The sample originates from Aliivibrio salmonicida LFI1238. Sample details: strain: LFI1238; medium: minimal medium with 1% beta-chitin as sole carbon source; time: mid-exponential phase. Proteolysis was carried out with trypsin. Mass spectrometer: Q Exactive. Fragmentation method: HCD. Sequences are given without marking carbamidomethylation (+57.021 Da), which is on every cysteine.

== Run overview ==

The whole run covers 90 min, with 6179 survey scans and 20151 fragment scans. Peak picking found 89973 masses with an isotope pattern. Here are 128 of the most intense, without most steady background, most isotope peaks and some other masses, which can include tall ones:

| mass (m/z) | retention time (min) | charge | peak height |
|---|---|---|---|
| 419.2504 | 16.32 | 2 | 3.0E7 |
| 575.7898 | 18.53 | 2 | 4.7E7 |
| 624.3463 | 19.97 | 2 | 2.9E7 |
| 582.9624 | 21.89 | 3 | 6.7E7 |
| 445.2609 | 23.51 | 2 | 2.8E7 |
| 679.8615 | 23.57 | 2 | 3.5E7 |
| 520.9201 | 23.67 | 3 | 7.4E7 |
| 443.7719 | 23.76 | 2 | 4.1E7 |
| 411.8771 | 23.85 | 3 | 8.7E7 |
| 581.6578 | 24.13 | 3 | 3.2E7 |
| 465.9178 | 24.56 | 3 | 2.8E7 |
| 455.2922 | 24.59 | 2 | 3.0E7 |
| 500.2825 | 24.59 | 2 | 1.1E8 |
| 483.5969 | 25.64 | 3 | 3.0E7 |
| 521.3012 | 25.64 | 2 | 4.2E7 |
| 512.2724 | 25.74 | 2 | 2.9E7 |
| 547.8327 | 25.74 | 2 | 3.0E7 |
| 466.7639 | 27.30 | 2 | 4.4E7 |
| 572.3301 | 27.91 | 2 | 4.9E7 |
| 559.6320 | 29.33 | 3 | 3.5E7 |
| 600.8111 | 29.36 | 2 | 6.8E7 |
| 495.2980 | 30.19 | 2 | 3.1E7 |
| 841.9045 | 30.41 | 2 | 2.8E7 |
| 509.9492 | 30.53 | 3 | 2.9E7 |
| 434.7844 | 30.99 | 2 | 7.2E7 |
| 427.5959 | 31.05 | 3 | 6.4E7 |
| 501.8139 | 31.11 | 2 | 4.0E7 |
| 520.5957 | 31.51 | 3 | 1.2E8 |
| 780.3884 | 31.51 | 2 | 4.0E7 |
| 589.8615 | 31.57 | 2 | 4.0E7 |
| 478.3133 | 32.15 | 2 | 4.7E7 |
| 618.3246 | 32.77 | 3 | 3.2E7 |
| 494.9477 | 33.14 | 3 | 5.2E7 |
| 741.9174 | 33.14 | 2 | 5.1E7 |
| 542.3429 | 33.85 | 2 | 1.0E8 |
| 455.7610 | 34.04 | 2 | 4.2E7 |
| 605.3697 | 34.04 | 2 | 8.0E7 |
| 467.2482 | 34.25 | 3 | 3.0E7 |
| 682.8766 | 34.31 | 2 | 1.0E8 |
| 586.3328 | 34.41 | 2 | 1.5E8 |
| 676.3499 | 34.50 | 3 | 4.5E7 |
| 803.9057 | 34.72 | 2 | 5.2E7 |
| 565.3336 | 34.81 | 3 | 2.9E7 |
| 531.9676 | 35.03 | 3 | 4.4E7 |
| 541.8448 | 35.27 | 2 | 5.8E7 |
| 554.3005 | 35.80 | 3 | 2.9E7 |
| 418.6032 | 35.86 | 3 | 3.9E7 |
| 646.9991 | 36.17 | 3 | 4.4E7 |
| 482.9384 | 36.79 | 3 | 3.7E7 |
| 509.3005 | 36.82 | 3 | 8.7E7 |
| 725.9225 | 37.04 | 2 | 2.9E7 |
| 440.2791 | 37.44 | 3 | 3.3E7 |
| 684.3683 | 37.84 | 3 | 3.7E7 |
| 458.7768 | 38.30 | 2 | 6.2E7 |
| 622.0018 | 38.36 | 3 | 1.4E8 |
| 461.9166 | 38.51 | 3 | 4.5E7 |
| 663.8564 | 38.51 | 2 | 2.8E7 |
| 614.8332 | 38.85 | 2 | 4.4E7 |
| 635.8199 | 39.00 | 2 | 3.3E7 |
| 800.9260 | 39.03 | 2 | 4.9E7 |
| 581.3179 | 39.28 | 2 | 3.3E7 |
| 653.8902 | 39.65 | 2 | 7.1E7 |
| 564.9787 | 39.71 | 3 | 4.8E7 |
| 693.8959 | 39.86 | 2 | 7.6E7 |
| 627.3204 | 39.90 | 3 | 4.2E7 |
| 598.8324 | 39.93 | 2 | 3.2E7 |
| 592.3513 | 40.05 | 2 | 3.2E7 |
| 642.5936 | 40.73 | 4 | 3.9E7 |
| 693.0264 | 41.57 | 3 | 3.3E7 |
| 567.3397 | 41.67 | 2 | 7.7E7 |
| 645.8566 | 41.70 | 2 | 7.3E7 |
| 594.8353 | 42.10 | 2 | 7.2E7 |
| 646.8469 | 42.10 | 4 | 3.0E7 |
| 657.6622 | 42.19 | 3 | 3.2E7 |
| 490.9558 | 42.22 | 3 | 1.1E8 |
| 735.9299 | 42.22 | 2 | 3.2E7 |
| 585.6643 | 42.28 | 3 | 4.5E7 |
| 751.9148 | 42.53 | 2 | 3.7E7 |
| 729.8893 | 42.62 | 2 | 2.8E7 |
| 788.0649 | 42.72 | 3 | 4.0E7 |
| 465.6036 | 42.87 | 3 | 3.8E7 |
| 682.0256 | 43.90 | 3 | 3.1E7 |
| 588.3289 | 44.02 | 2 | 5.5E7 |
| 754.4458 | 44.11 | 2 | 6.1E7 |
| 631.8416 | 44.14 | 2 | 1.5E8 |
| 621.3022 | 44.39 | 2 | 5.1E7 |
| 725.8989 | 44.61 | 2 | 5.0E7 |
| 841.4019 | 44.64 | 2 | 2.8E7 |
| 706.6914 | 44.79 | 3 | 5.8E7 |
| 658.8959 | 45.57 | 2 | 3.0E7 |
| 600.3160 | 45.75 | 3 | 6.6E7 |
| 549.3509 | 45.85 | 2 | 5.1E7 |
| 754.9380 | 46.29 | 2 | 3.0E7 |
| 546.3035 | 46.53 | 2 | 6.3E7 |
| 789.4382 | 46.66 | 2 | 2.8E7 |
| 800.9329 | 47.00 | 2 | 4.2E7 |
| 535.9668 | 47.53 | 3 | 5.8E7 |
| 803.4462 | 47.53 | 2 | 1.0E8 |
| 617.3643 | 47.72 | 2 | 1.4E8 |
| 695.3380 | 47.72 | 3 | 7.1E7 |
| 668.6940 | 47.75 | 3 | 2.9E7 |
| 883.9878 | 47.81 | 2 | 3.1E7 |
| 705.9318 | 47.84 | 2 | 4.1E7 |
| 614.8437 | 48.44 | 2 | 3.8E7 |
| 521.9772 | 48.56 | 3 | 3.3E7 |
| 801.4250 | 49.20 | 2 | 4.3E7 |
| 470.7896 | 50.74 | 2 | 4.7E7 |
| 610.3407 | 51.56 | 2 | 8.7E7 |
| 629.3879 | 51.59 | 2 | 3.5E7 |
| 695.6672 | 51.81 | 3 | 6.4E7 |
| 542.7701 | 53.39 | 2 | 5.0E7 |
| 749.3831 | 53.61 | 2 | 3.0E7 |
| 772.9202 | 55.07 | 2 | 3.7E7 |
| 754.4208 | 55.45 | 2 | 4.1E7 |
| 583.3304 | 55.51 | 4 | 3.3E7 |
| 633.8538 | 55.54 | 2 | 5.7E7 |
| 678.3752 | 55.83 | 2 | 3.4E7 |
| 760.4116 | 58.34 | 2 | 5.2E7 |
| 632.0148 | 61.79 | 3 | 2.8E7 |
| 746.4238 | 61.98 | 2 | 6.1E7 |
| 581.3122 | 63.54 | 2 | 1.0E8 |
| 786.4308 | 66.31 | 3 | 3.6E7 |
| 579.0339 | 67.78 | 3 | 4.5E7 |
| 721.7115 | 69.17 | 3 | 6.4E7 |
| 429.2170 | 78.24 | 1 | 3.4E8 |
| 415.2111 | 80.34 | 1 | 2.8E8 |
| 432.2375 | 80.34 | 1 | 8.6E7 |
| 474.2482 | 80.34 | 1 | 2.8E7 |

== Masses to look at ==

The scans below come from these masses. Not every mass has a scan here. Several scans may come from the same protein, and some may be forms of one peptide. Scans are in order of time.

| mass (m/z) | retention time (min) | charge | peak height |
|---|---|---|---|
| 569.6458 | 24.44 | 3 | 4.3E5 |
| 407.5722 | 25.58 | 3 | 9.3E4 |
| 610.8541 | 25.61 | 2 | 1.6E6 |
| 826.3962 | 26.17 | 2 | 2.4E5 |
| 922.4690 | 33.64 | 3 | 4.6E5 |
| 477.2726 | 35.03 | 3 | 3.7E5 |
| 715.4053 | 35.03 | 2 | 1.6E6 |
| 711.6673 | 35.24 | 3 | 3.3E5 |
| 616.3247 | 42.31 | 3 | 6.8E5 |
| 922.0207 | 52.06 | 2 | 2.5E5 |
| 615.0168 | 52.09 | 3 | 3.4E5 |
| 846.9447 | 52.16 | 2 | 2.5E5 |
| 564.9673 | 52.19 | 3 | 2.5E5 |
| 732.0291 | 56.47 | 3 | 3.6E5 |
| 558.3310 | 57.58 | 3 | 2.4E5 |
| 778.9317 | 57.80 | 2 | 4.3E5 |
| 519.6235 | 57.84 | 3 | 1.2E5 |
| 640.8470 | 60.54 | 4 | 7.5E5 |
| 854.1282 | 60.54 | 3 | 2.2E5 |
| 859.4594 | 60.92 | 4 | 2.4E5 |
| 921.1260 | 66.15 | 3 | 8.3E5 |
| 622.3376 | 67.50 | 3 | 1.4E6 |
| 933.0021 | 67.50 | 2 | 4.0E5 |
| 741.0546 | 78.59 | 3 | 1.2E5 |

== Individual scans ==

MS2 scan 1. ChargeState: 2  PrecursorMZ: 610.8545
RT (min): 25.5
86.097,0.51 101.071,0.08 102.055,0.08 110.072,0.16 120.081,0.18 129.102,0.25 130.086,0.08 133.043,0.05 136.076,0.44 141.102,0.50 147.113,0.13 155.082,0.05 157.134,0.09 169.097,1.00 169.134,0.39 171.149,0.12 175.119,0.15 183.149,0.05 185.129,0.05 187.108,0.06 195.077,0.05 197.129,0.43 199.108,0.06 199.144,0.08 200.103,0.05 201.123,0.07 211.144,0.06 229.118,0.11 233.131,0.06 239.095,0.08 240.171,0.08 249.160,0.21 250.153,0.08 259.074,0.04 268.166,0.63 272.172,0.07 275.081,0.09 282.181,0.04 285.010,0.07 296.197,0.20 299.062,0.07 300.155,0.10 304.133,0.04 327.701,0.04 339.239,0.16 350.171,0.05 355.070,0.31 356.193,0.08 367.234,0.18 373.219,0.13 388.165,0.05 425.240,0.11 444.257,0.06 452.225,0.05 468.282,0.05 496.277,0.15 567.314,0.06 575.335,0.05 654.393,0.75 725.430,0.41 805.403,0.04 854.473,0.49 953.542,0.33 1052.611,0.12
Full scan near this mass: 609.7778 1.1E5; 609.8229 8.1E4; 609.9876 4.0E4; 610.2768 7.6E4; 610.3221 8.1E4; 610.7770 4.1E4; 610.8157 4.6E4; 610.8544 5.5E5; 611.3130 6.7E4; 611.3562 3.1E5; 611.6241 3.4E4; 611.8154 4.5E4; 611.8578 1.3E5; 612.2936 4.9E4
Fragment annotation: 175.119 = y1 +R, 373.219 = y3 +PT, 444.257 = y4 +A, 654.393 = y6 +PL, 327.701 = y6++, 725.430 = y7 +A, 854.473 = y8 +E, 953.542 = y9 +V, 1052.611 = y10 +V, 575.335 = y11++ +P, 169.097 = b2 +AP, 268.166 = b3 +V, 367.234 = b4 +V, 496.277 = b5 +E, 567.314 = b6 +A, 356.193 = y3-NH3, 250.153 = b3-H2O, 141.102 = a2, 240.171 = a3, 339.239 = a4, 468.282 = a5, 157.134 = internal LA-CO, 169.134 = internal PV-CO, 171.149 = internal VV-CO, 183.149 = internal PL-CO, 185.129 = internal LA, 197.129 = internal PV, 199.108 = internal PT, 199.144 = internal VV, 201.123 = internal VE-CO, 211.144 = internal PL, 229.118 = internal VE, 282.181 = internal APL, 296.197 = internal PVV, 300.155 = internal VEA, 425.240 = internal PVVE, 86.097 = L/I immonium, 102.055 = E immonium
Candidates:
#1 APVVEAPLAPTR (prob. 99%)
Protein: Chemotaxis protein CheA (cheA, B6EJB7)

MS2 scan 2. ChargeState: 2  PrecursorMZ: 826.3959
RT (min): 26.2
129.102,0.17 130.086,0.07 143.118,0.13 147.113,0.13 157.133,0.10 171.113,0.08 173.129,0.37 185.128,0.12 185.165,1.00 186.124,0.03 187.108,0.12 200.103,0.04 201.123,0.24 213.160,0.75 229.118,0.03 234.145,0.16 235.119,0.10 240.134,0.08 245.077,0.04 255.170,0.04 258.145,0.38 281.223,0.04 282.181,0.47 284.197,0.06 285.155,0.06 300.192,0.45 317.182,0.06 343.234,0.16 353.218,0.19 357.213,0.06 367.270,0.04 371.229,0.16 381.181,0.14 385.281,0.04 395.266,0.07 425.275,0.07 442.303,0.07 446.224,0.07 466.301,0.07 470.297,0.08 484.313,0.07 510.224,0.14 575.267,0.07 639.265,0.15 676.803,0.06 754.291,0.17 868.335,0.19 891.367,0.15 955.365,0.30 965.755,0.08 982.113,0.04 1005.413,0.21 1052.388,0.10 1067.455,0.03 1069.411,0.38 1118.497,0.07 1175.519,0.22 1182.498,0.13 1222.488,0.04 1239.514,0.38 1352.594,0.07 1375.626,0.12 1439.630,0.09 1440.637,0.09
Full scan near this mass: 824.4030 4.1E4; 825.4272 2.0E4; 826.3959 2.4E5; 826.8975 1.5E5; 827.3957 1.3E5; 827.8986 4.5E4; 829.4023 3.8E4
Fragment annotation: 147.113 = y1 +K, 234.145 = y2 +S, 381.181 = y3 +M[Oxidation], 510.224 = y4 +E, 639.265 = y5 +E, 754.291 = y6 +D, 868.335 = y7 +N, 955.365 = y8 +S, 1069.411 = y9 +N, 1182.498 = y10 +L, 1239.514 = y11 +G, 1352.594 = y12 +L, 676.803 = y12++, 1439.630 = y13 +S, 213.160 = b2 +LV, 300.192 = b3 +S, 470.297 = b5 +LG, 129.102 = y1-H2O, 130.086 = y1-NH3, 317.182 = y3-CH4SO, 446.224 = y4-CH4SO, 575.267 = y5-CH4SO, 891.367 = y8-CH4SO, 1005.413 = y9-CH4SO, 1052.388 = y9-NH3, 1118.497 = y10-CH4SO, 1175.519 = y11-CH4SO, 1222.488 = y11-NH3, 1375.626 = y13-CH4SO, 282.181 = b3-H2O, 395.266 = b4-H2O, 185.165 = a2, 442.303 = a5, 143.118 = internal LG-CO, 171.113 = internal LG, 173.129 = internal SL-CO, 187.108 = internal VS, 201.123 = internal SL, 240.134 = internal SLG-H2O, 245.077 = internal DE, 258.145 = internal SLG, 284.197 = internal LGL, 285.155 = internal GLN, 357.213 = internal VSLG, 371.229 = internal SLGL, 1440.637 = y13 isotope
Candidates:
#1 LVSLGLNSNDEEM[Oxidation]SK (prob. 99%)
Protein: Chemotaxis protein CheA (cheA, B6EJB7)

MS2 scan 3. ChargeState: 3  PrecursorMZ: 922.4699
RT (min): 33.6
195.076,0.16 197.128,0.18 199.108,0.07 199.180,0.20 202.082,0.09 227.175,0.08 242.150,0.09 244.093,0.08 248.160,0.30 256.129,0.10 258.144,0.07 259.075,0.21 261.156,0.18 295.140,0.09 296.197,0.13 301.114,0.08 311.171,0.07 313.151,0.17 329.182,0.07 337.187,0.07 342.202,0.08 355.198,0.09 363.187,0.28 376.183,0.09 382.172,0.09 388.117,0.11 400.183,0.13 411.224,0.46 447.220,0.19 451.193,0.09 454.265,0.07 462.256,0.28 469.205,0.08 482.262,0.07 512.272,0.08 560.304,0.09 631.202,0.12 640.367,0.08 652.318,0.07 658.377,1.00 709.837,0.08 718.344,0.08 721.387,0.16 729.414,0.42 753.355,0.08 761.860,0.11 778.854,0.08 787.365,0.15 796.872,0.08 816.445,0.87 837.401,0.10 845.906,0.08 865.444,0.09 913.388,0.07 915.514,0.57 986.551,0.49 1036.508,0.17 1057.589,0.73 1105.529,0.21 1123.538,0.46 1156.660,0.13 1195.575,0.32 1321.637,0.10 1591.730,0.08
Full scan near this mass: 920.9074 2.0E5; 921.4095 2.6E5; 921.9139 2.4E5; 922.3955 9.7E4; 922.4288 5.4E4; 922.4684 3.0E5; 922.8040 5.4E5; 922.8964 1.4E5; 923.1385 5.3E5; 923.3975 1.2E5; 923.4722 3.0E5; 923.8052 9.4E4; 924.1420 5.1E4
Fragment annotation: 248.160 = y2 +TK, 363.187 = y3 +D, 462.256 = y4 +V, 658.377 = y6 +PV, 729.414 = y7 +A, 816.445 = y8 +S, 915.514 = y9 +V, 986.551 = y10 +A, 1057.589 = y11 +A, 1156.660 = y12 +V, 227.175 = b2 +LL, 342.202 = b3 +D, 721.387 = b6 +ELH, 865.444 = b8 +GS, 1036.508 = b10 +GN, 1123.538 = b11 +S, 1321.637 = b13 +PT, 718.344 = b14++ +N, 761.860 = b15++ +S, 640.367 = y6-H2O, 1105.529 = b11-H2O, 652.318 = b13-H2O++, 709.837 = b14-NH3++, 1591.730 = b16-H2O, 845.906 = b17-H2O++, 199.180 = a2, 197.128 = internal PV, 199.108 = internal PT, 202.082 = internal NS, 242.150 = internal VAA, 256.129 = internal SAP, 258.144 = internal SVA, 295.140 = internal PTN-H2O, 296.197 = internal PVV, 313.151 = internal PTN, 329.182 = internal SVAA, 355.198 = internal VSAP, 400.183 = internal NSPT, 411.224 = internal PVVD, 512.272 = internal PVVDT
Candidates:
#1 LLDELHGSGNSPTNSSVAAVSAPVVDTK (prob. 99%)
Protein: Chemotaxis protein CheA (cheA, B6EJB7)

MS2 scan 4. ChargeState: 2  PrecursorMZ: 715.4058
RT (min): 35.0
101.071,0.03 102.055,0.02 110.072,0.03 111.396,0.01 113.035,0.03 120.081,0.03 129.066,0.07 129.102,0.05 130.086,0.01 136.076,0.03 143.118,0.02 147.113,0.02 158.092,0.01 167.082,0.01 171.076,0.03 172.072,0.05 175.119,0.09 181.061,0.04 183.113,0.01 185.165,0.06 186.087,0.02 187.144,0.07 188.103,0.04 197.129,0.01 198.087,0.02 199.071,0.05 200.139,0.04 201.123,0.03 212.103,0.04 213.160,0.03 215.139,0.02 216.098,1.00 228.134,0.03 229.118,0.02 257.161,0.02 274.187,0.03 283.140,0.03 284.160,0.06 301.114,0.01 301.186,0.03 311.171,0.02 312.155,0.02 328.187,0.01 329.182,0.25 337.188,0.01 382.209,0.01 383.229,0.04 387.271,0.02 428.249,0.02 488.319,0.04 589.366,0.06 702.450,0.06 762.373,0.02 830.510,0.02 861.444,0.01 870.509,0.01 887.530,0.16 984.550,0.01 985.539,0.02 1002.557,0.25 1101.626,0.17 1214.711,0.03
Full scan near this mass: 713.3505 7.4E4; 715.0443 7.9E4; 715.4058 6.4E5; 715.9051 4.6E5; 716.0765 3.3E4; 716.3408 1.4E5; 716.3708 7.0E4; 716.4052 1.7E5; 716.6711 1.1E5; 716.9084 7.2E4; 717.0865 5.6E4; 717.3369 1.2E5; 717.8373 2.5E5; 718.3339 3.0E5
Fragment annotation: 175.119 = y1 +R, 274.187 = y2 +V, 387.271 = y3 +I, 488.319 = y4 +T, 589.366 = y5 +T, 702.450 = y6 +L, 830.510 = y7 +Q, 887.530 = y8 +G, 1002.557 = y9 +D, 1101.626 = y10 +V, 1214.711 = y11 +I, 216.098 = b2 +TN, 329.182 = b3 +I, 428.249 = b4 +V, 158.092 = y1-NH3, 257.161 = y2-NH3, 870.509 = y8-NH3, 984.550 = y9-H2O, 985.539 = y9-NH3, 198.087 = b2-H2O, 199.071 = b2-NH3, 311.171 = b3-H2O, 312.155 = b3-NH3, 188.103 = a2, 301.186 = a3, 185.165 = internal IV-CO, 186.087 = internal GQ, 187.144 = internal LT-CO, 197.129 = internal LT-H2O, 200.139 = internal NI-CO, 213.160 = internal IV, 215.139 = internal LT, 228.134 = internal NI, 301.114 = internal DGQ, 328.187 = internal IVD, 101.071 = Q immonium
Candidates:
#1 TNIVDGQLTTIVR (prob. 99%)
Protein: Chemotaxis protein CheA (cheA, B6EJB7)

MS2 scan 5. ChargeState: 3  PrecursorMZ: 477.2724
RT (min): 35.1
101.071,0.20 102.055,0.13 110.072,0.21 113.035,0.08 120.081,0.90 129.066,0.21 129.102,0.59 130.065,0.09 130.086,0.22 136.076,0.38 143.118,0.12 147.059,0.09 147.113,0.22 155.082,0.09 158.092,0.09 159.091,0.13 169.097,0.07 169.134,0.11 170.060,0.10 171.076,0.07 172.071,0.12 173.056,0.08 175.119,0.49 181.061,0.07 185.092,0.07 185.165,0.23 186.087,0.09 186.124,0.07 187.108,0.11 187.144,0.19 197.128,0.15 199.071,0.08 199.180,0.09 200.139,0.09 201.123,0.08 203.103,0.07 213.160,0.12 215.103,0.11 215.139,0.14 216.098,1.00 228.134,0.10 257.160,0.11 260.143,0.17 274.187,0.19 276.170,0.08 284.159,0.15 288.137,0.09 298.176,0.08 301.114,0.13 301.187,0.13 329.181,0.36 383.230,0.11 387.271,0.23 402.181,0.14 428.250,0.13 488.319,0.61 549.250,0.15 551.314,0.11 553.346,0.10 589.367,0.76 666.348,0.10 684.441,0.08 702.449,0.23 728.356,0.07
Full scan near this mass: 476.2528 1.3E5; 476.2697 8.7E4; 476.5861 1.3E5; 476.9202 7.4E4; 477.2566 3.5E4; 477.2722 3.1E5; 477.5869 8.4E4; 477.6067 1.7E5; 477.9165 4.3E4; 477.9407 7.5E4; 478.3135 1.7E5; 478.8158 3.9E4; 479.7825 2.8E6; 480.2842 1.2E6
Same neutral mass as scan 4, at another charge and at about the same time. Shared peaks include scan 4's b3, b4, y1, y2, y3, y4, y5 and y6.
Fragment annotation: 175.119 = y1 +R, 274.187 = y2 +V, 387.271 = y3 +I, 488.319 = y4 +T, 589.367 = y5 +T, 702.449 = y6 +L, 551.314 = y10++, 216.098 = b2 +TN, 329.181 = b3 +I, 428.250 = b4 +V, 728.356 = b7 +DGQ, 158.092 = y1-NH3, 257.160 = y2-NH3, 684.441 = y6-H2O, 199.071 = b2-NH3, 301.187 = a3, 301.114 = internal DGQ, 101.071 = Q immonium
Candidates:
#1 TNIVDGQLTTIVR (prob. 99%)
Protein: Chemotaxis protein CheA (cheA, B6EJB7)

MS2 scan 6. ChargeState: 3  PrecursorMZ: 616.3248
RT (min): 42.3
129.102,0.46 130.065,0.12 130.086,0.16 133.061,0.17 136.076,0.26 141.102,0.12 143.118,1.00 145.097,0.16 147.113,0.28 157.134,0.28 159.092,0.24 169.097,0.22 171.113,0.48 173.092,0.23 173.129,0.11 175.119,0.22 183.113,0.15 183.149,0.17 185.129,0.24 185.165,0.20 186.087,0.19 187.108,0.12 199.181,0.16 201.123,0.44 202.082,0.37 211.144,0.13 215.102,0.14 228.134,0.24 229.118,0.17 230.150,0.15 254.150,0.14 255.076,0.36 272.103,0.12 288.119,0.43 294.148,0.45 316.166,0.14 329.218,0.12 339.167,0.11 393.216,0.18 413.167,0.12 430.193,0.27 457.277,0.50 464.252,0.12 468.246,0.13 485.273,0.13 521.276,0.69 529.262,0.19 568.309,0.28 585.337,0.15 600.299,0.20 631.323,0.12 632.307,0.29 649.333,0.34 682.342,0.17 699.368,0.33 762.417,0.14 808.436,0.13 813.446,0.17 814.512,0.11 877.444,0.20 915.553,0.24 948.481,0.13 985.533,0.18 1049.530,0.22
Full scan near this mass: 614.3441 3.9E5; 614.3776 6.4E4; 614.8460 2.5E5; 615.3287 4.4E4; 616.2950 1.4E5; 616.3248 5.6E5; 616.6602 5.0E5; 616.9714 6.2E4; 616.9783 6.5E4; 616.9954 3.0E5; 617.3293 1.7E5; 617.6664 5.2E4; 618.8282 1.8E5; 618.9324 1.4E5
Fragment annotation: 147.113 = y1 +K, 294.148 = y2 +M[Oxidation], 393.216 = y3 +V, 464.252 = y4 +A, 521.276 = y5 +G, 649.333 = y6 +Q, 762.417 = y7 +I, 877.444 = y8 +D, 948.481 = y9 +A, 1049.530 = y10 +T, 171.113 = b2 +AV, 485.273 = b5 +SNL, 600.299 = b6 +D, 699.368 = b7 +V, 129.102 = y1-H2O, 130.086 = y1-NH3, 329.218 = y3-CH4SO, 585.337 = y6-CH4SO, 632.307 = y6-NH3, 813.446 = y8-CH4SO, 985.533 = y10-CH4SO, 468.246 = b5-NH3, 682.342 = b7-NH3, 143.118 = a2, 230.150 = a3, 457.277 = a5, 228.134 = internal GAV, 288.119 = internal TAD, 430.193 = internal SNLD
Candidates:
#1 AVSNLDVVTADIQGAVM[Oxidation]K (prob. 99%)
Protein: Chemotaxis protein CheA (cheA, B6EJB7)

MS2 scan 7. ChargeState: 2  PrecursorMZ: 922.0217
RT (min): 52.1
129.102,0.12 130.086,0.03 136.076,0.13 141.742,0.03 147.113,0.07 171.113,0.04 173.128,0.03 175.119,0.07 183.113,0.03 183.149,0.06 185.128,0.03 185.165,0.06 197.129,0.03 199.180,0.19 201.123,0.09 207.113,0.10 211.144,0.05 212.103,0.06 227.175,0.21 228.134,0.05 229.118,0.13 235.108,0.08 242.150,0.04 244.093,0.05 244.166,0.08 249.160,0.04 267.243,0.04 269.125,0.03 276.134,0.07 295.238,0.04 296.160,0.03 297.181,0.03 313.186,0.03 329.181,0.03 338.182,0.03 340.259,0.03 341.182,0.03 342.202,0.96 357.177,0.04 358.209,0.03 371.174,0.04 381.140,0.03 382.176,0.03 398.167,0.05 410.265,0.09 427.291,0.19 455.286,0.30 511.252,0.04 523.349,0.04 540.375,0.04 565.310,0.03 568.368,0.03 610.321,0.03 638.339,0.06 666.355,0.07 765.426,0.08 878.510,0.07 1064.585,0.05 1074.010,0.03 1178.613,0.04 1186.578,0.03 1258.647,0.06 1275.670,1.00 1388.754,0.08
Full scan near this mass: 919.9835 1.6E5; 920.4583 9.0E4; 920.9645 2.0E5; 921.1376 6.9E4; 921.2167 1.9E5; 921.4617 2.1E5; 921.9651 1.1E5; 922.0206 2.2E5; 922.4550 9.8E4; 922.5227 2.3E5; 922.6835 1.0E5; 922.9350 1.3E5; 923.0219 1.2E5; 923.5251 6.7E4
Fragment annotation: 175.119 = y1 +R, 338.182 = y2 +Y, 565.310 = y4 +QV, 666.355 = y5 +T, 765.426 = y6 +V, 878.510 = y7 +I, 1178.613 = y10 +NGE, 1275.670 = y11 +P, 638.339 = y11++, 1388.754 = y12 +L, 227.175 = b2 +IL, 342.202 = b3 +D, 455.286 = b4 +L, 568.368 = b5 +L, 1258.647 = y11-NH3, 199.180 = a2, 427.291 = a4, 540.375 = a5, 173.128 = internal VT-CO, 183.113 = internal VT-H2O, 183.149 = internal LP-CO, 201.123 = internal VT, 211.144 = internal LP, 212.103 = internal PN, 228.134 = internal QV, 229.118 = internal LD, 269.125 = internal PNG, 329.181 = internal VTQ, 398.167 = internal PNGE, 511.252 = internal PNGEI, 610.321 = internal PNGEIV, 136.076 = Y immonium
Candidates:
#1 ILDLLPNGEIVTQVYR (prob. 99%)
Protein: 3',5'-cyclic adenosine monophosphate phosphodiesterase CpdA (cpdA, B6ELZ3)

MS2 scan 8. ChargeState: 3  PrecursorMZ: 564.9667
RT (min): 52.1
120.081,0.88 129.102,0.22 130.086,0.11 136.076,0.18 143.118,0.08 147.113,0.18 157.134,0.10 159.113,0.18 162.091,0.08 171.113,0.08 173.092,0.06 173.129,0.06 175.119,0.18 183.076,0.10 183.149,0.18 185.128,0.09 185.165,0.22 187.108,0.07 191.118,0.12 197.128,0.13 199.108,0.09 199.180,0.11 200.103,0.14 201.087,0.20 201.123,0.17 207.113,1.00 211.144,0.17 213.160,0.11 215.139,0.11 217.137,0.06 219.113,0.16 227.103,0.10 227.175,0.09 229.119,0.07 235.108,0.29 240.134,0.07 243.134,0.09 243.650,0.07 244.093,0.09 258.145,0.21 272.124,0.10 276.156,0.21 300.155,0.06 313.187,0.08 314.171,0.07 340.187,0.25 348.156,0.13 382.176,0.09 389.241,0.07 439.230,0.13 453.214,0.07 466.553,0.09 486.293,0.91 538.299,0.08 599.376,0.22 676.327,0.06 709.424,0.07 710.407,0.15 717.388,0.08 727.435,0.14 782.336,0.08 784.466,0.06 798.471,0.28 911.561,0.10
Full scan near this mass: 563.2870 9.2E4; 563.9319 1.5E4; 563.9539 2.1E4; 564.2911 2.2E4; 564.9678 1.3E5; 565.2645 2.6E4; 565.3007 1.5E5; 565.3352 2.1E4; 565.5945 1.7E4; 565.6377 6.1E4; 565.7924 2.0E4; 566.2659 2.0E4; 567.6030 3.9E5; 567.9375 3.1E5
Fragment annotation: 147.113 = y1 +K, 276.156 = y2 +E, 389.241 = y3 +L, 486.293 = y4 +P, 243.650 = y4++, 599.376 = y5 +L, 727.435 = y6 +Q, 798.471 = y7 +A, 911.561 = y8 +L, 235.108 = b2 +SF, 382.176 = b3 +F, 453.214 = b4 +A, 782.336 = b7 +EAE, 129.102 = y1-H2O, 130.086 = y1-NH3, 258.145 = y2-H2O, 709.424 = y6-H2O, 710.407 = y6-NH3, 207.113 = a2, 157.134 = internal LA-CO, 173.092 = internal AE-CO, 183.076 = internal AE-H2O, 183.149 = internal LP-CO, 185.128 = internal LA, 191.118 = internal FA-CO, 200.103 = internal AQ, 201.087 = internal AE, 211.144 = internal LP, 215.139 = internal EL-CO, 219.113 = internal FA, 243.134 = internal EL, 272.124 = internal AEA, 313.187 = internal LAQ, 314.171 = internal AEL, 340.187 = internal PLE, 348.156 = internal FAE, 120.081 = F immonium
Candidates:
#1 SFFAEAELAQLPLEK (prob. 99%)
Protein: Transposase (VSAL_I3043, B6EHE8)

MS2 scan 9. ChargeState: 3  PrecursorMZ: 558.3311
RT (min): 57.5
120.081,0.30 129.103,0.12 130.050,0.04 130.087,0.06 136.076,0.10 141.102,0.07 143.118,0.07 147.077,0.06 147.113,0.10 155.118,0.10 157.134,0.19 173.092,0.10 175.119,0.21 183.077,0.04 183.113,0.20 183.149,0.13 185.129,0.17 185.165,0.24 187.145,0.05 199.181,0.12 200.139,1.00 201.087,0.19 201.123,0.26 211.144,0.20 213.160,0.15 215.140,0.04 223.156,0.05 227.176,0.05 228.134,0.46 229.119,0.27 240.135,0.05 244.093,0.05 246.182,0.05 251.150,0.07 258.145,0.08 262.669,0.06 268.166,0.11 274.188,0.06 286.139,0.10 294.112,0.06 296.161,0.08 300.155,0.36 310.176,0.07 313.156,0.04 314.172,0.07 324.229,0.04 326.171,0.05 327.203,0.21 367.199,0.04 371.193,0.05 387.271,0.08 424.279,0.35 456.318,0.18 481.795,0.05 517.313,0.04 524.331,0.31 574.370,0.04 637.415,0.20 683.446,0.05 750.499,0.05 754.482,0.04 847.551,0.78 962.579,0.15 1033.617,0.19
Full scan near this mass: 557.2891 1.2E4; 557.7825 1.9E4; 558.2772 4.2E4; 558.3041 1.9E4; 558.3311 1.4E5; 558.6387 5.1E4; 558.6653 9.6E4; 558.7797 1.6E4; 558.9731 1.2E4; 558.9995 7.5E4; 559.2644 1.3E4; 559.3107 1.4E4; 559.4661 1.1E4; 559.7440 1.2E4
Fragment annotation: 175.119 = y1 +R, 274.188 = y2 +V, 387.271 = y3 +L, 524.331 = y4 +H, 262.669 = y4++, 637.415 = y5 +I, 750.499 = y6 +L, 847.551 = y7 +P, 424.279 = y7++, 962.579 = y8 +D, 481.795 = y8++, 1033.617 = y9 +A, 517.313 = y9++, 228.134 = b2 +NL, 327.203 = b3 +V, 310.176 = b3-NH3, 200.139 = a2, 157.134 = internal AL-CO, 173.092 = internal EA-CO, 183.077 = internal EA-H2O, 183.149 = internal PL-CO, 185.129 = internal AL, 185.165 = internal LV-CO, 199.181 = internal LI-CO, 201.087 = internal EA, 201.123 = internal VE-CO, 211.144 = internal PL, 213.160 = internal LV, 223.156 = internal IH-CO, 227.176 = internal LI, 229.119 = internal VE, 251.150 = internal IH, 296.161 = internal EAL-H2O, 300.155 = internal VEA, 314.172 = internal EAL, 324.229 = internal PLI, 326.171 = internal DPL, 371.193 = internal ALAD, 574.370 = internal PLIHL
Candidates:
#1 NLVEALADPLIHLVR (prob. 99%)
Protein: Chemotaxis protein CheA (cheA, B6EJB7)

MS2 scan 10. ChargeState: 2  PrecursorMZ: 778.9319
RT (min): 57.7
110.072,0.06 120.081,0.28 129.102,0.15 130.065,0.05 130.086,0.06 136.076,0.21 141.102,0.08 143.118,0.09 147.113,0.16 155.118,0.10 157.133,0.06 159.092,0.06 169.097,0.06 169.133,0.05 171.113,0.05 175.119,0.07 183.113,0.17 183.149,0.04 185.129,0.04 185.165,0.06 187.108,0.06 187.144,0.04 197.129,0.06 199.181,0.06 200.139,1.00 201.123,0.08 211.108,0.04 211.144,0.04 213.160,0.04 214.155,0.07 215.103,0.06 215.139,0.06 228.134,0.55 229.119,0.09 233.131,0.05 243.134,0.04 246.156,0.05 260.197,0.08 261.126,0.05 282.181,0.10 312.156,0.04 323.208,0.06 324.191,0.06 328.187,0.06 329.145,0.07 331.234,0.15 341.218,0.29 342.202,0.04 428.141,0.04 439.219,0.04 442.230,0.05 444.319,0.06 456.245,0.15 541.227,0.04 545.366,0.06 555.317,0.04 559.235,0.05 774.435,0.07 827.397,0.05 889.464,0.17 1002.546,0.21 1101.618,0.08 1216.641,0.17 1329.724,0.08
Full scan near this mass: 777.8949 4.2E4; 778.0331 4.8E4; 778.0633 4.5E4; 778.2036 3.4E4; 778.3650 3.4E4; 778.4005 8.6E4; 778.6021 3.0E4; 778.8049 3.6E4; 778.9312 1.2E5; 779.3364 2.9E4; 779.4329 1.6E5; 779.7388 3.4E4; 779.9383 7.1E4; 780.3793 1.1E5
Fragment annotation: 147.113 = y1 +K, 260.197 = y2 +L, 331.234 = y3 +A, 444.319 = y4 +I, 545.366 = y5 +T, 774.435 = y7 +ND, 889.464 = y8 +D, 1002.546 = y9 +L, 1101.618 = y10 +V, 1216.641 = y11 +D, 1329.724 = y12 +L, 228.134 = b2 +NL, 341.218 = b3 +L, 456.245 = b4 +D, 555.317 = b5 +V, 129.102 = y1-H2O, 130.086 = y1-NH3, 211.108 = b2-NH3, 323.208 = b3-H2O, 324.191 = b3-NH3, 439.219 = b4-NH3, 200.139 = a2, 157.133 = internal IA-CO, 185.129 = internal IA, 185.165 = internal VL-CO, 187.108 = internal DV-CO, 187.144 = internal TI-CO, 197.129 = internal TI-H2O, 201.123 = internal LD-CO, 213.160 = internal VL, 215.103 = internal DV, 215.139 = internal TI, 229.119 = internal LD, 328.187 = internal LDV, 342.202 = internal LLD, 442.230 = internal VLDN
Candidates:
#1 NLLDVLDNDTIALK (prob. 99%)
Protein: Transposase (VSAL_I3043, B6EHE8)

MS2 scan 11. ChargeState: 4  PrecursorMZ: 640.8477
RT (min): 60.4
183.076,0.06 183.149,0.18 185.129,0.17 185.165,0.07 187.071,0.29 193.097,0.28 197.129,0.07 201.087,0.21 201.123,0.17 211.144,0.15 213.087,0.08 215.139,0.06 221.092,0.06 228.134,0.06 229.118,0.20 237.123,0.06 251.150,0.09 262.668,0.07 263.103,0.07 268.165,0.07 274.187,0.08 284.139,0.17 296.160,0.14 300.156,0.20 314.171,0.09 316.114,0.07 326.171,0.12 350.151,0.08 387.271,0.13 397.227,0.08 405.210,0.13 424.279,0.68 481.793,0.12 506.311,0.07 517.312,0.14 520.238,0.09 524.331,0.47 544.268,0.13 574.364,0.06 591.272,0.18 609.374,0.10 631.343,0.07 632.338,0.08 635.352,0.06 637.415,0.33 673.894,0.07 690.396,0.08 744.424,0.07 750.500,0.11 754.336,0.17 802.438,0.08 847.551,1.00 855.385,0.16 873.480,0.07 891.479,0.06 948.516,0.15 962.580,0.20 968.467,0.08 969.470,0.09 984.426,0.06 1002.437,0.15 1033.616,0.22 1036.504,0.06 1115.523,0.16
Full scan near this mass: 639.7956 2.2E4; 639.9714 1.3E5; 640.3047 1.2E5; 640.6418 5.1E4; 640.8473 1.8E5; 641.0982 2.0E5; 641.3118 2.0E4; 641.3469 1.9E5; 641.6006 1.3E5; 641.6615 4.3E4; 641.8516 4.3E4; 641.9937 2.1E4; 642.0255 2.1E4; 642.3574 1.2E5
Compared with scan 9, the neutral mass is about 887.39 Da heavier. Shared peaks include that scan's y5, y6, y7, y7++, y8, y8++, y9 and y9++. Shifted by that mass: scan 9's b2 to 1115.523 (b10 here).
Fragment annotation: 274.187 = y2 +VR, 387.271 = y3 +L, 524.331 = y4 +H, 262.668 = y4++, 637.415 = y5 +I, 750.500 = y6 +L, 847.551 = y7 +P, 424.279 = y7++, 962.580 = y8 +D, 481.793 = y8++, 1033.616 = y9 +A, 517.312 = y9++, 609.374 = y11++ +AL, 673.894 = y12++ +E, 187.071 = b2 +GE, 316.114 = b3 +E, 1002.437 = b9, 1115.523 = b10 +L, 984.426 = b9-H2O, 183.076 = internal EA-H2O, 183.149 = internal PL-CO, 185.129 = internal AL, 201.087 = internal EA, 201.123 = internal DL-CO, 211.144 = internal PL, 213.087 = internal DP, 228.134 = internal NL, 229.118 = internal DL, 251.150 = internal IH, 296.160 = internal EAL-H2O, 300.156 = internal VEA, 314.171 = internal EAL, 326.171 = internal DPL
Candidates:
#1 GEETDLDKNLVEALADPLIHLVR (prob. 99%)
Protein: Chemotaxis protein CheA (cheA, B6EJB7)
Probable co-eluting peptide: GYFDAPWLLTYADTER (3+), giving 221.092 = b2, 405.210 = y3, 520.238 = y4, 591.272 = y5, 754.336 = y6, 855.385 = y7, 968.467 = y8

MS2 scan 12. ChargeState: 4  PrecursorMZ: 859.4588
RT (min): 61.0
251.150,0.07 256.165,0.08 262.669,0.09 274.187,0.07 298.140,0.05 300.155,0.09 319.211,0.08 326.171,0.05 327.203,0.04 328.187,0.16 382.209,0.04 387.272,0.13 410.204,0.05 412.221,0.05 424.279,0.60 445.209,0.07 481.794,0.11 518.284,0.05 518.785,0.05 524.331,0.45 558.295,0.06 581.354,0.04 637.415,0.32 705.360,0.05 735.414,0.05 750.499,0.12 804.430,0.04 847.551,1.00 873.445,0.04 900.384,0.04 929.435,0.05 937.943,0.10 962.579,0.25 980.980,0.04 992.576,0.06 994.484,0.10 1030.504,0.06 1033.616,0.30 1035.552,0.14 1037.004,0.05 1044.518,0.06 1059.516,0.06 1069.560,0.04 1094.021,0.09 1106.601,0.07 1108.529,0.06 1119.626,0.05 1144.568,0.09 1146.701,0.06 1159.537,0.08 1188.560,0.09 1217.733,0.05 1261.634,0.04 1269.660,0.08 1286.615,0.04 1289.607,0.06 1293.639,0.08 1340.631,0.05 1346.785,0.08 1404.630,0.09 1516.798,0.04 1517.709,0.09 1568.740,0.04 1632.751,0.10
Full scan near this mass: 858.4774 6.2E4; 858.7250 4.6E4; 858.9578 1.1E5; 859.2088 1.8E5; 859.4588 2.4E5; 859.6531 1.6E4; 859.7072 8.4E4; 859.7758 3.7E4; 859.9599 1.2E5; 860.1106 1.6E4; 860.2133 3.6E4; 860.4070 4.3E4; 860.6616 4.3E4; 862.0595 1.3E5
Fragment annotation: 274.187 = y2 +VR, 387.272 = y3 +L, 524.331 = y4 +H, 262.669 = y4++, 637.415 = y5 +I, 319.211 = y5++, 750.499 = y6 +L, 847.551 = y7 +P, 424.279 = y7++, 962.579 = y8 +D, 481.794 = y8++, 1033.616 = y9 +A, 1146.701 = y10 +L, 1217.733 = y11 +A, 1346.785 = y12 +E, 1106.601 = y29+++, 328.187 = b3 +DIV, 873.445 = b7, 1059.516 = b9 +GE, 1188.560 = b10 +E, 1289.607 = b11 +T, 1404.630 = b12 +D, 1517.709 = b13 +L, 1632.751 = b14 +D, 937.943 = b16++ +KN, 994.484 = b17++ +L, 1293.639 = b23++, 1340.631 = b12-CH4SO, 1568.740 = b14-CH4SO, 929.435 = b16-NH3++, 251.150 = internal IH, 256.165 = internal ALA, 300.155 = internal VEA, 326.171 = internal DPL, 327.203 = internal NLV
Candidates:
#1 DIVLEM[Oxidation]RGEETDLDKNLVEALADPLIHLVR with an M+2 precursor (prob. 99%)
Protein: Chemotaxis protein CheA (cheA, B6EJB7)

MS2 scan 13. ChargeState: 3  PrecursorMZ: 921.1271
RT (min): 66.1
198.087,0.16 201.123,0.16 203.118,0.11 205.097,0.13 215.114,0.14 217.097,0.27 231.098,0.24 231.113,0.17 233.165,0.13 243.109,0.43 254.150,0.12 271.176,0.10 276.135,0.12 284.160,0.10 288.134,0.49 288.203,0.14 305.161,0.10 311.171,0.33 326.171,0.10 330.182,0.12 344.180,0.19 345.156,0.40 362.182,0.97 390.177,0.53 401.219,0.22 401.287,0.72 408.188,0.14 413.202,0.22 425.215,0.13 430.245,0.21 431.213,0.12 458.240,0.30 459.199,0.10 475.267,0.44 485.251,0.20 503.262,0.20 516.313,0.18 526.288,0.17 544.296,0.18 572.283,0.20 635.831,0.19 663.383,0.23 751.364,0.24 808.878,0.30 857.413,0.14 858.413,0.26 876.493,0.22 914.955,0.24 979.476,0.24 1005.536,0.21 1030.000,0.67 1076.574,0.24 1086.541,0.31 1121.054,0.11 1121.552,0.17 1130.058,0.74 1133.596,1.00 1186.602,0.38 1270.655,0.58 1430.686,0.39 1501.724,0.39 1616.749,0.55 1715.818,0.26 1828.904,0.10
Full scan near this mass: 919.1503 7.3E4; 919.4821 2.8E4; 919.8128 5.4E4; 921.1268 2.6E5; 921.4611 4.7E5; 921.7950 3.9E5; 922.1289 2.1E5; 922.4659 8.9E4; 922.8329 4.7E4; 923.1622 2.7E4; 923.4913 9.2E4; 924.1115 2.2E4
Fragment annotation: 288.203 = y2 +LR, 401.287 = y3 +I, 516.313 = y4 +D, 663.383 = y5 +F, 876.493 = y7 +NV, 1005.536 = y8 +E, 1076.574 = y9 +A, 1133.596 = y10 +G, 1270.655 = y11 +H, 635.831 = y11++, 1430.686 = y12 +C, 1501.724 = y13 +A, 751.364 = y13++, 1616.749 = y14 +D, 808.878 = y14++, 1715.818 = y15 +V, 858.413 = y15++, 1828.904 = y16 +L, 914.955 = y16++, 979.476 = y17++ +E, 1030.000 = y18++ +T, 1086.541 = y19++ +L, 1130.058 = y20++ +S, 1186.602 = y21++ +L, 243.109 = b4, 390.177 = b5 +F, 503.262 = b6 +L, 271.176 = y2-NH3, 1121.054 = y20-H2O++, 1121.552 = y20-NH3++, 485.251 = b6-H2O, 572.283 = b7-H2O, 215.114 = a4, 362.182 = a5, 475.267 = a6, 201.123 = internal LS, 205.097 = internal GF, 231.098 = internal TE, 276.135 = internal AGF, 326.171 = internal LTE-H2O, 344.180 = internal LTE, 431.213 = internal SLTE
Candidates:
#1 GGAGFLSLTELVDACHGAENVFDILR (prob. 99%)
Protein: Chemotaxis protein CheA (cheA, B6EJB7)

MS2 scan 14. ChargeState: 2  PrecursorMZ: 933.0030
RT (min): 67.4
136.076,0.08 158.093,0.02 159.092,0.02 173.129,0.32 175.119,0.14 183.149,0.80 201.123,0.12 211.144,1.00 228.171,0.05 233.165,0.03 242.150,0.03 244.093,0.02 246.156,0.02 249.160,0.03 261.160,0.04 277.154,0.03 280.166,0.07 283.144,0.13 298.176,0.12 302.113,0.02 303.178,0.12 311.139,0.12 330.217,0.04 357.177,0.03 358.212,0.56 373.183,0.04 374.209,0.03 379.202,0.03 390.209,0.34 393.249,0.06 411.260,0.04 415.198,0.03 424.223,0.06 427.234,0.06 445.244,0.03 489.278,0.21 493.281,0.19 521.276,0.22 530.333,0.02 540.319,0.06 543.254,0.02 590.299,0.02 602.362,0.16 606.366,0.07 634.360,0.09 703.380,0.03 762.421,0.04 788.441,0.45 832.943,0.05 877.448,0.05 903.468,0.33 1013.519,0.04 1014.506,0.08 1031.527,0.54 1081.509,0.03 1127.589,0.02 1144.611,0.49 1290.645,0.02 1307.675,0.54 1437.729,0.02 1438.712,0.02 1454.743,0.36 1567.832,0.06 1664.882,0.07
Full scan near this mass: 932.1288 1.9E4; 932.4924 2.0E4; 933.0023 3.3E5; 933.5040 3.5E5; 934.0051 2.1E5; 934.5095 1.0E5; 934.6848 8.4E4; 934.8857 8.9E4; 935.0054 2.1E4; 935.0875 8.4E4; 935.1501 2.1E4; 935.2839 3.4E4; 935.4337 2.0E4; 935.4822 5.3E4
Fragment annotation: 175.119 = y1 +R, 246.156 = y2 +A, 303.178 = y3 +G, 390.209 = y4 +S, 489.278 = y5 +V, 602.362 = y6 +L, 788.441 = y7 +W, 903.468 = y8 +D, 1031.527 = y9 +Q, 1144.611 = y10 +L, 1307.675 = y11 +Y, 1454.743 = y12 +F, 1567.832 = y13 +L, 1664.882 = y14 +P, 832.943 = y14++, 201.123 = b2 +SI, 298.176 = b3 +P, 411.260 = b4 +L, 158.093 = y1-NH3, 373.183 = y4-NH3, 1013.519 = y9-H2O, 1014.506 = y9-NH3, 1127.589 = y10-NH3, 1290.645 = y11-NH3, 1437.729 = y12-NH3, 280.166 = b3-H2O, 393.249 = b4-H2O, 540.319 = b5-H2O, 703.380 = b6-H2O, 173.129 = a2, 183.149 = internal IP-CO, 211.144 = internal IP, 233.165 = internal LF-CO, 242.150 = internal LQ, 244.093 = internal QD, 249.160 = internal YL-CO, 261.160 = internal LF, 277.154 = internal YL, 283.144 = internal FY-CO, 302.113 = internal DW, 311.139 = internal FY, 357.177 = internal LQD, 358.212 = internal PLF, 415.198 = internal DWL, 424.223 = internal LFY, 521.276 = internal PLFY, 543.254 = internal LQDW, 634.360 = internal PLFYL, 762.421 = internal PLFYLQ, 136.076 = Y immonium, 159.092 = W immonium
Candidates:
#1 SIPLFYLQDWLVSGAR (prob. 99%)
Protein: Chemotaxis protein CheA (cheA, B6EJB7)

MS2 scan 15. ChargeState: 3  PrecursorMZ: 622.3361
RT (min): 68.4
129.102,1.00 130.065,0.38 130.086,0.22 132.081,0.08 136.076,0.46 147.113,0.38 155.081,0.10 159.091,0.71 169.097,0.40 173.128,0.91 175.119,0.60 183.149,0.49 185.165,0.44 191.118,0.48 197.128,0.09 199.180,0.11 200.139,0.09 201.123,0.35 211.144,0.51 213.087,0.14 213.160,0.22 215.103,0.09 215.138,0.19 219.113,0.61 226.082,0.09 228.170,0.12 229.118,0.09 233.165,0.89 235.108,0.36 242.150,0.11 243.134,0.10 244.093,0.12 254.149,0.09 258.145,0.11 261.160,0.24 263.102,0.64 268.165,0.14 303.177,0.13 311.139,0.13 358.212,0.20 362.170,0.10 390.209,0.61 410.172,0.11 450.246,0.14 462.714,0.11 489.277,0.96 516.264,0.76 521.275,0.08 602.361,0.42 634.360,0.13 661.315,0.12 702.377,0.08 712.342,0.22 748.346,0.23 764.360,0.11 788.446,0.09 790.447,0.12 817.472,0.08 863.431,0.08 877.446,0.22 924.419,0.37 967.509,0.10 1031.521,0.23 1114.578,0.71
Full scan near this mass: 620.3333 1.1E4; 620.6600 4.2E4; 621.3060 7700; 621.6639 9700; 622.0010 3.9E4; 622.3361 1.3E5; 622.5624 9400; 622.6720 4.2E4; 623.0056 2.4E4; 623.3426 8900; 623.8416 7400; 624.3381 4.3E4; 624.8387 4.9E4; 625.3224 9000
Same neutral mass as scan 14, in a different charge state. Recurring here: that scan's b2, y1, y3, y4, y5, y6, y7 and y9.
Fragment annotation: 175.119 = y1 +R, 303.177 = y3 +GA, 390.209 = y4 +S, 489.277 = y5 +V, 602.361 = y6 +L, 788.446 = y7 +W, 1031.521 = y9 +QD, 516.264 = y9++, 201.123 = b2 +SI, 173.128 = a2, 358.212 = internal PLF, 521.275 = internal PLFY, 634.360 = internal PLFYL, 136.076 = Y immonium, 159.091 = W immonium
Candidates:
#1 SIPLFYLQDWLVSGAR (prob. 99%)
Protein: Chemotaxis protein CheA (cheA, B6EJB7)

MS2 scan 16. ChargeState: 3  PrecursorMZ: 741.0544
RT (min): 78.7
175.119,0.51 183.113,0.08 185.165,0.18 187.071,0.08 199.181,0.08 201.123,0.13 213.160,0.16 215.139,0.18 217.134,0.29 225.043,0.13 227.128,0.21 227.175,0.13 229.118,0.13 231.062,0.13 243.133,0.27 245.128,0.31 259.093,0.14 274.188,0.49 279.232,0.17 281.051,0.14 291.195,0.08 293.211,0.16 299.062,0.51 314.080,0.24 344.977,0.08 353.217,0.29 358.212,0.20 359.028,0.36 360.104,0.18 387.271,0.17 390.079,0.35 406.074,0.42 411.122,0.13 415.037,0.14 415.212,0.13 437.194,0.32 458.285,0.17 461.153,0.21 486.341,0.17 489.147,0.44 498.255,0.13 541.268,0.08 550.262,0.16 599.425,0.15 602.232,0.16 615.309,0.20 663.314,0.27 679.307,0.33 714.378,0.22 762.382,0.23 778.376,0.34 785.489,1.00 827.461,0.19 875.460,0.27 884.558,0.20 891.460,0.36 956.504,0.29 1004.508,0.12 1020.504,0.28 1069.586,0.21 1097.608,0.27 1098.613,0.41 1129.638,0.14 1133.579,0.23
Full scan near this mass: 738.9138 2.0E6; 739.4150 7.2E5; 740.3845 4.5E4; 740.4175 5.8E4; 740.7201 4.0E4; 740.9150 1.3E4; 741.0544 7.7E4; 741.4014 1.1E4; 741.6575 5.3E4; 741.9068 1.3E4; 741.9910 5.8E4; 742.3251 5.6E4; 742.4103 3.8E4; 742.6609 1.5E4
Fragment annotation: 175.119 = y1 +R, 274.188 = y2 +V, 387.271 = y3 +L, 486.341 = y4 +V, 599.425 = y5 +L, 785.489 = y7 +GE, 884.558 = y8 +V, 1129.638 = y10 +NM
Candidates:
#1 VDTSTLDNIMNMVGELVLVR with an M+2 precursor (prob. 85%)
#2 other (prob. 15%)
Protein: Chemotaxis protein CheA (cheA, B6EJB7)

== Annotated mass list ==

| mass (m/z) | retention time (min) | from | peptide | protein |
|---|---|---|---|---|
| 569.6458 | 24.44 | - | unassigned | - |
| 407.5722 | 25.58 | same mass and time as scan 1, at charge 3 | APVVEAPLAPTR | cheA |
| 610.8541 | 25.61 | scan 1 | APVVEAPLAPTR | cheA |
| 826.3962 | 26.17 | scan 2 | LVSLGLNSNDEEM[Oxidation]SK | cheA |
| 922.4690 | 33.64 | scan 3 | LLDELHGSGNSPTNSSVAAVSAPVVDTK | cheA |
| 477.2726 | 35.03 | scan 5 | TNIVDGQLTTIVR | cheA |
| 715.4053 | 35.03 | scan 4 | TNIVDGQLTTIVR | cheA |
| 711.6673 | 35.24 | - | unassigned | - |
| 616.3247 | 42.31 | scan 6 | AVSNLDVVTADIQGAVM[Oxidation]K | cheA |
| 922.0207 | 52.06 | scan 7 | ILDLLPNGEIVTQVYR | cpdA |
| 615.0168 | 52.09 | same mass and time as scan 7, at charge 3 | ILDLLPNGEIVTQVYR | cpdA |
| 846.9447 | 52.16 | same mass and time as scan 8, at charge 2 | SFFAEAELAQLPLEK | Transposase (B6EHE8) |
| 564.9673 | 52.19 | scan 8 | SFFAEAELAQLPLEK | Transposase (B6EHE8) |
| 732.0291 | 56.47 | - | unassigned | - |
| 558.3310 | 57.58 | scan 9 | NLVEALADPLIHLVR | cheA |
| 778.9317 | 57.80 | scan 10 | NLLDVLDNDTIALK | Transposase (B6EHE8) |
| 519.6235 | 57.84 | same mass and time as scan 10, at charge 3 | NLLDVLDNDTIALK | Transposase (B6EHE8) |
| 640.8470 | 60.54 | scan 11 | GEETDLDKNLVEALADPLIHLVR | cheA |
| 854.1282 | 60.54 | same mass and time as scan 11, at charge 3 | GEETDLDKNLVEALADPLIHLVR | cheA |
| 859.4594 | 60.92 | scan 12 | DIVLEM[Oxidation]RGEETDLDKNLVEALADPLIHLVR with an M+2 precursor | cheA |
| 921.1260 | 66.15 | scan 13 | GGAGFLSLTELVDACHGAENVFDILR | cheA |
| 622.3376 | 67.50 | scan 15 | SIPLFYLQDWLVSGAR | cheA |
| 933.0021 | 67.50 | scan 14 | SIPLFYLQDWLVSGAR | cheA |
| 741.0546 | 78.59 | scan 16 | VDTSTLDNIMNMVGELVLVR with an M+2 precursor | cheA |

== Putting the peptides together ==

- Scans 1, 2, 3, 4, 5, 6, 9, 11, 12, 13, 14, 15 and 16: 11 peptides of Chemotaxis protein CheA (cheA, B6EJB7). These scans cover residues 53-78, 215-242, 298-309, 340-359, 362-394, 421-450, 616-628 and 631-646 of its 723 residues.
- Scans 8 and 10: 2 peptides of Transposase (VSAL_I3043, B6EHE8). These scans cover residues 100-114 and 162-175 of its 187 residues.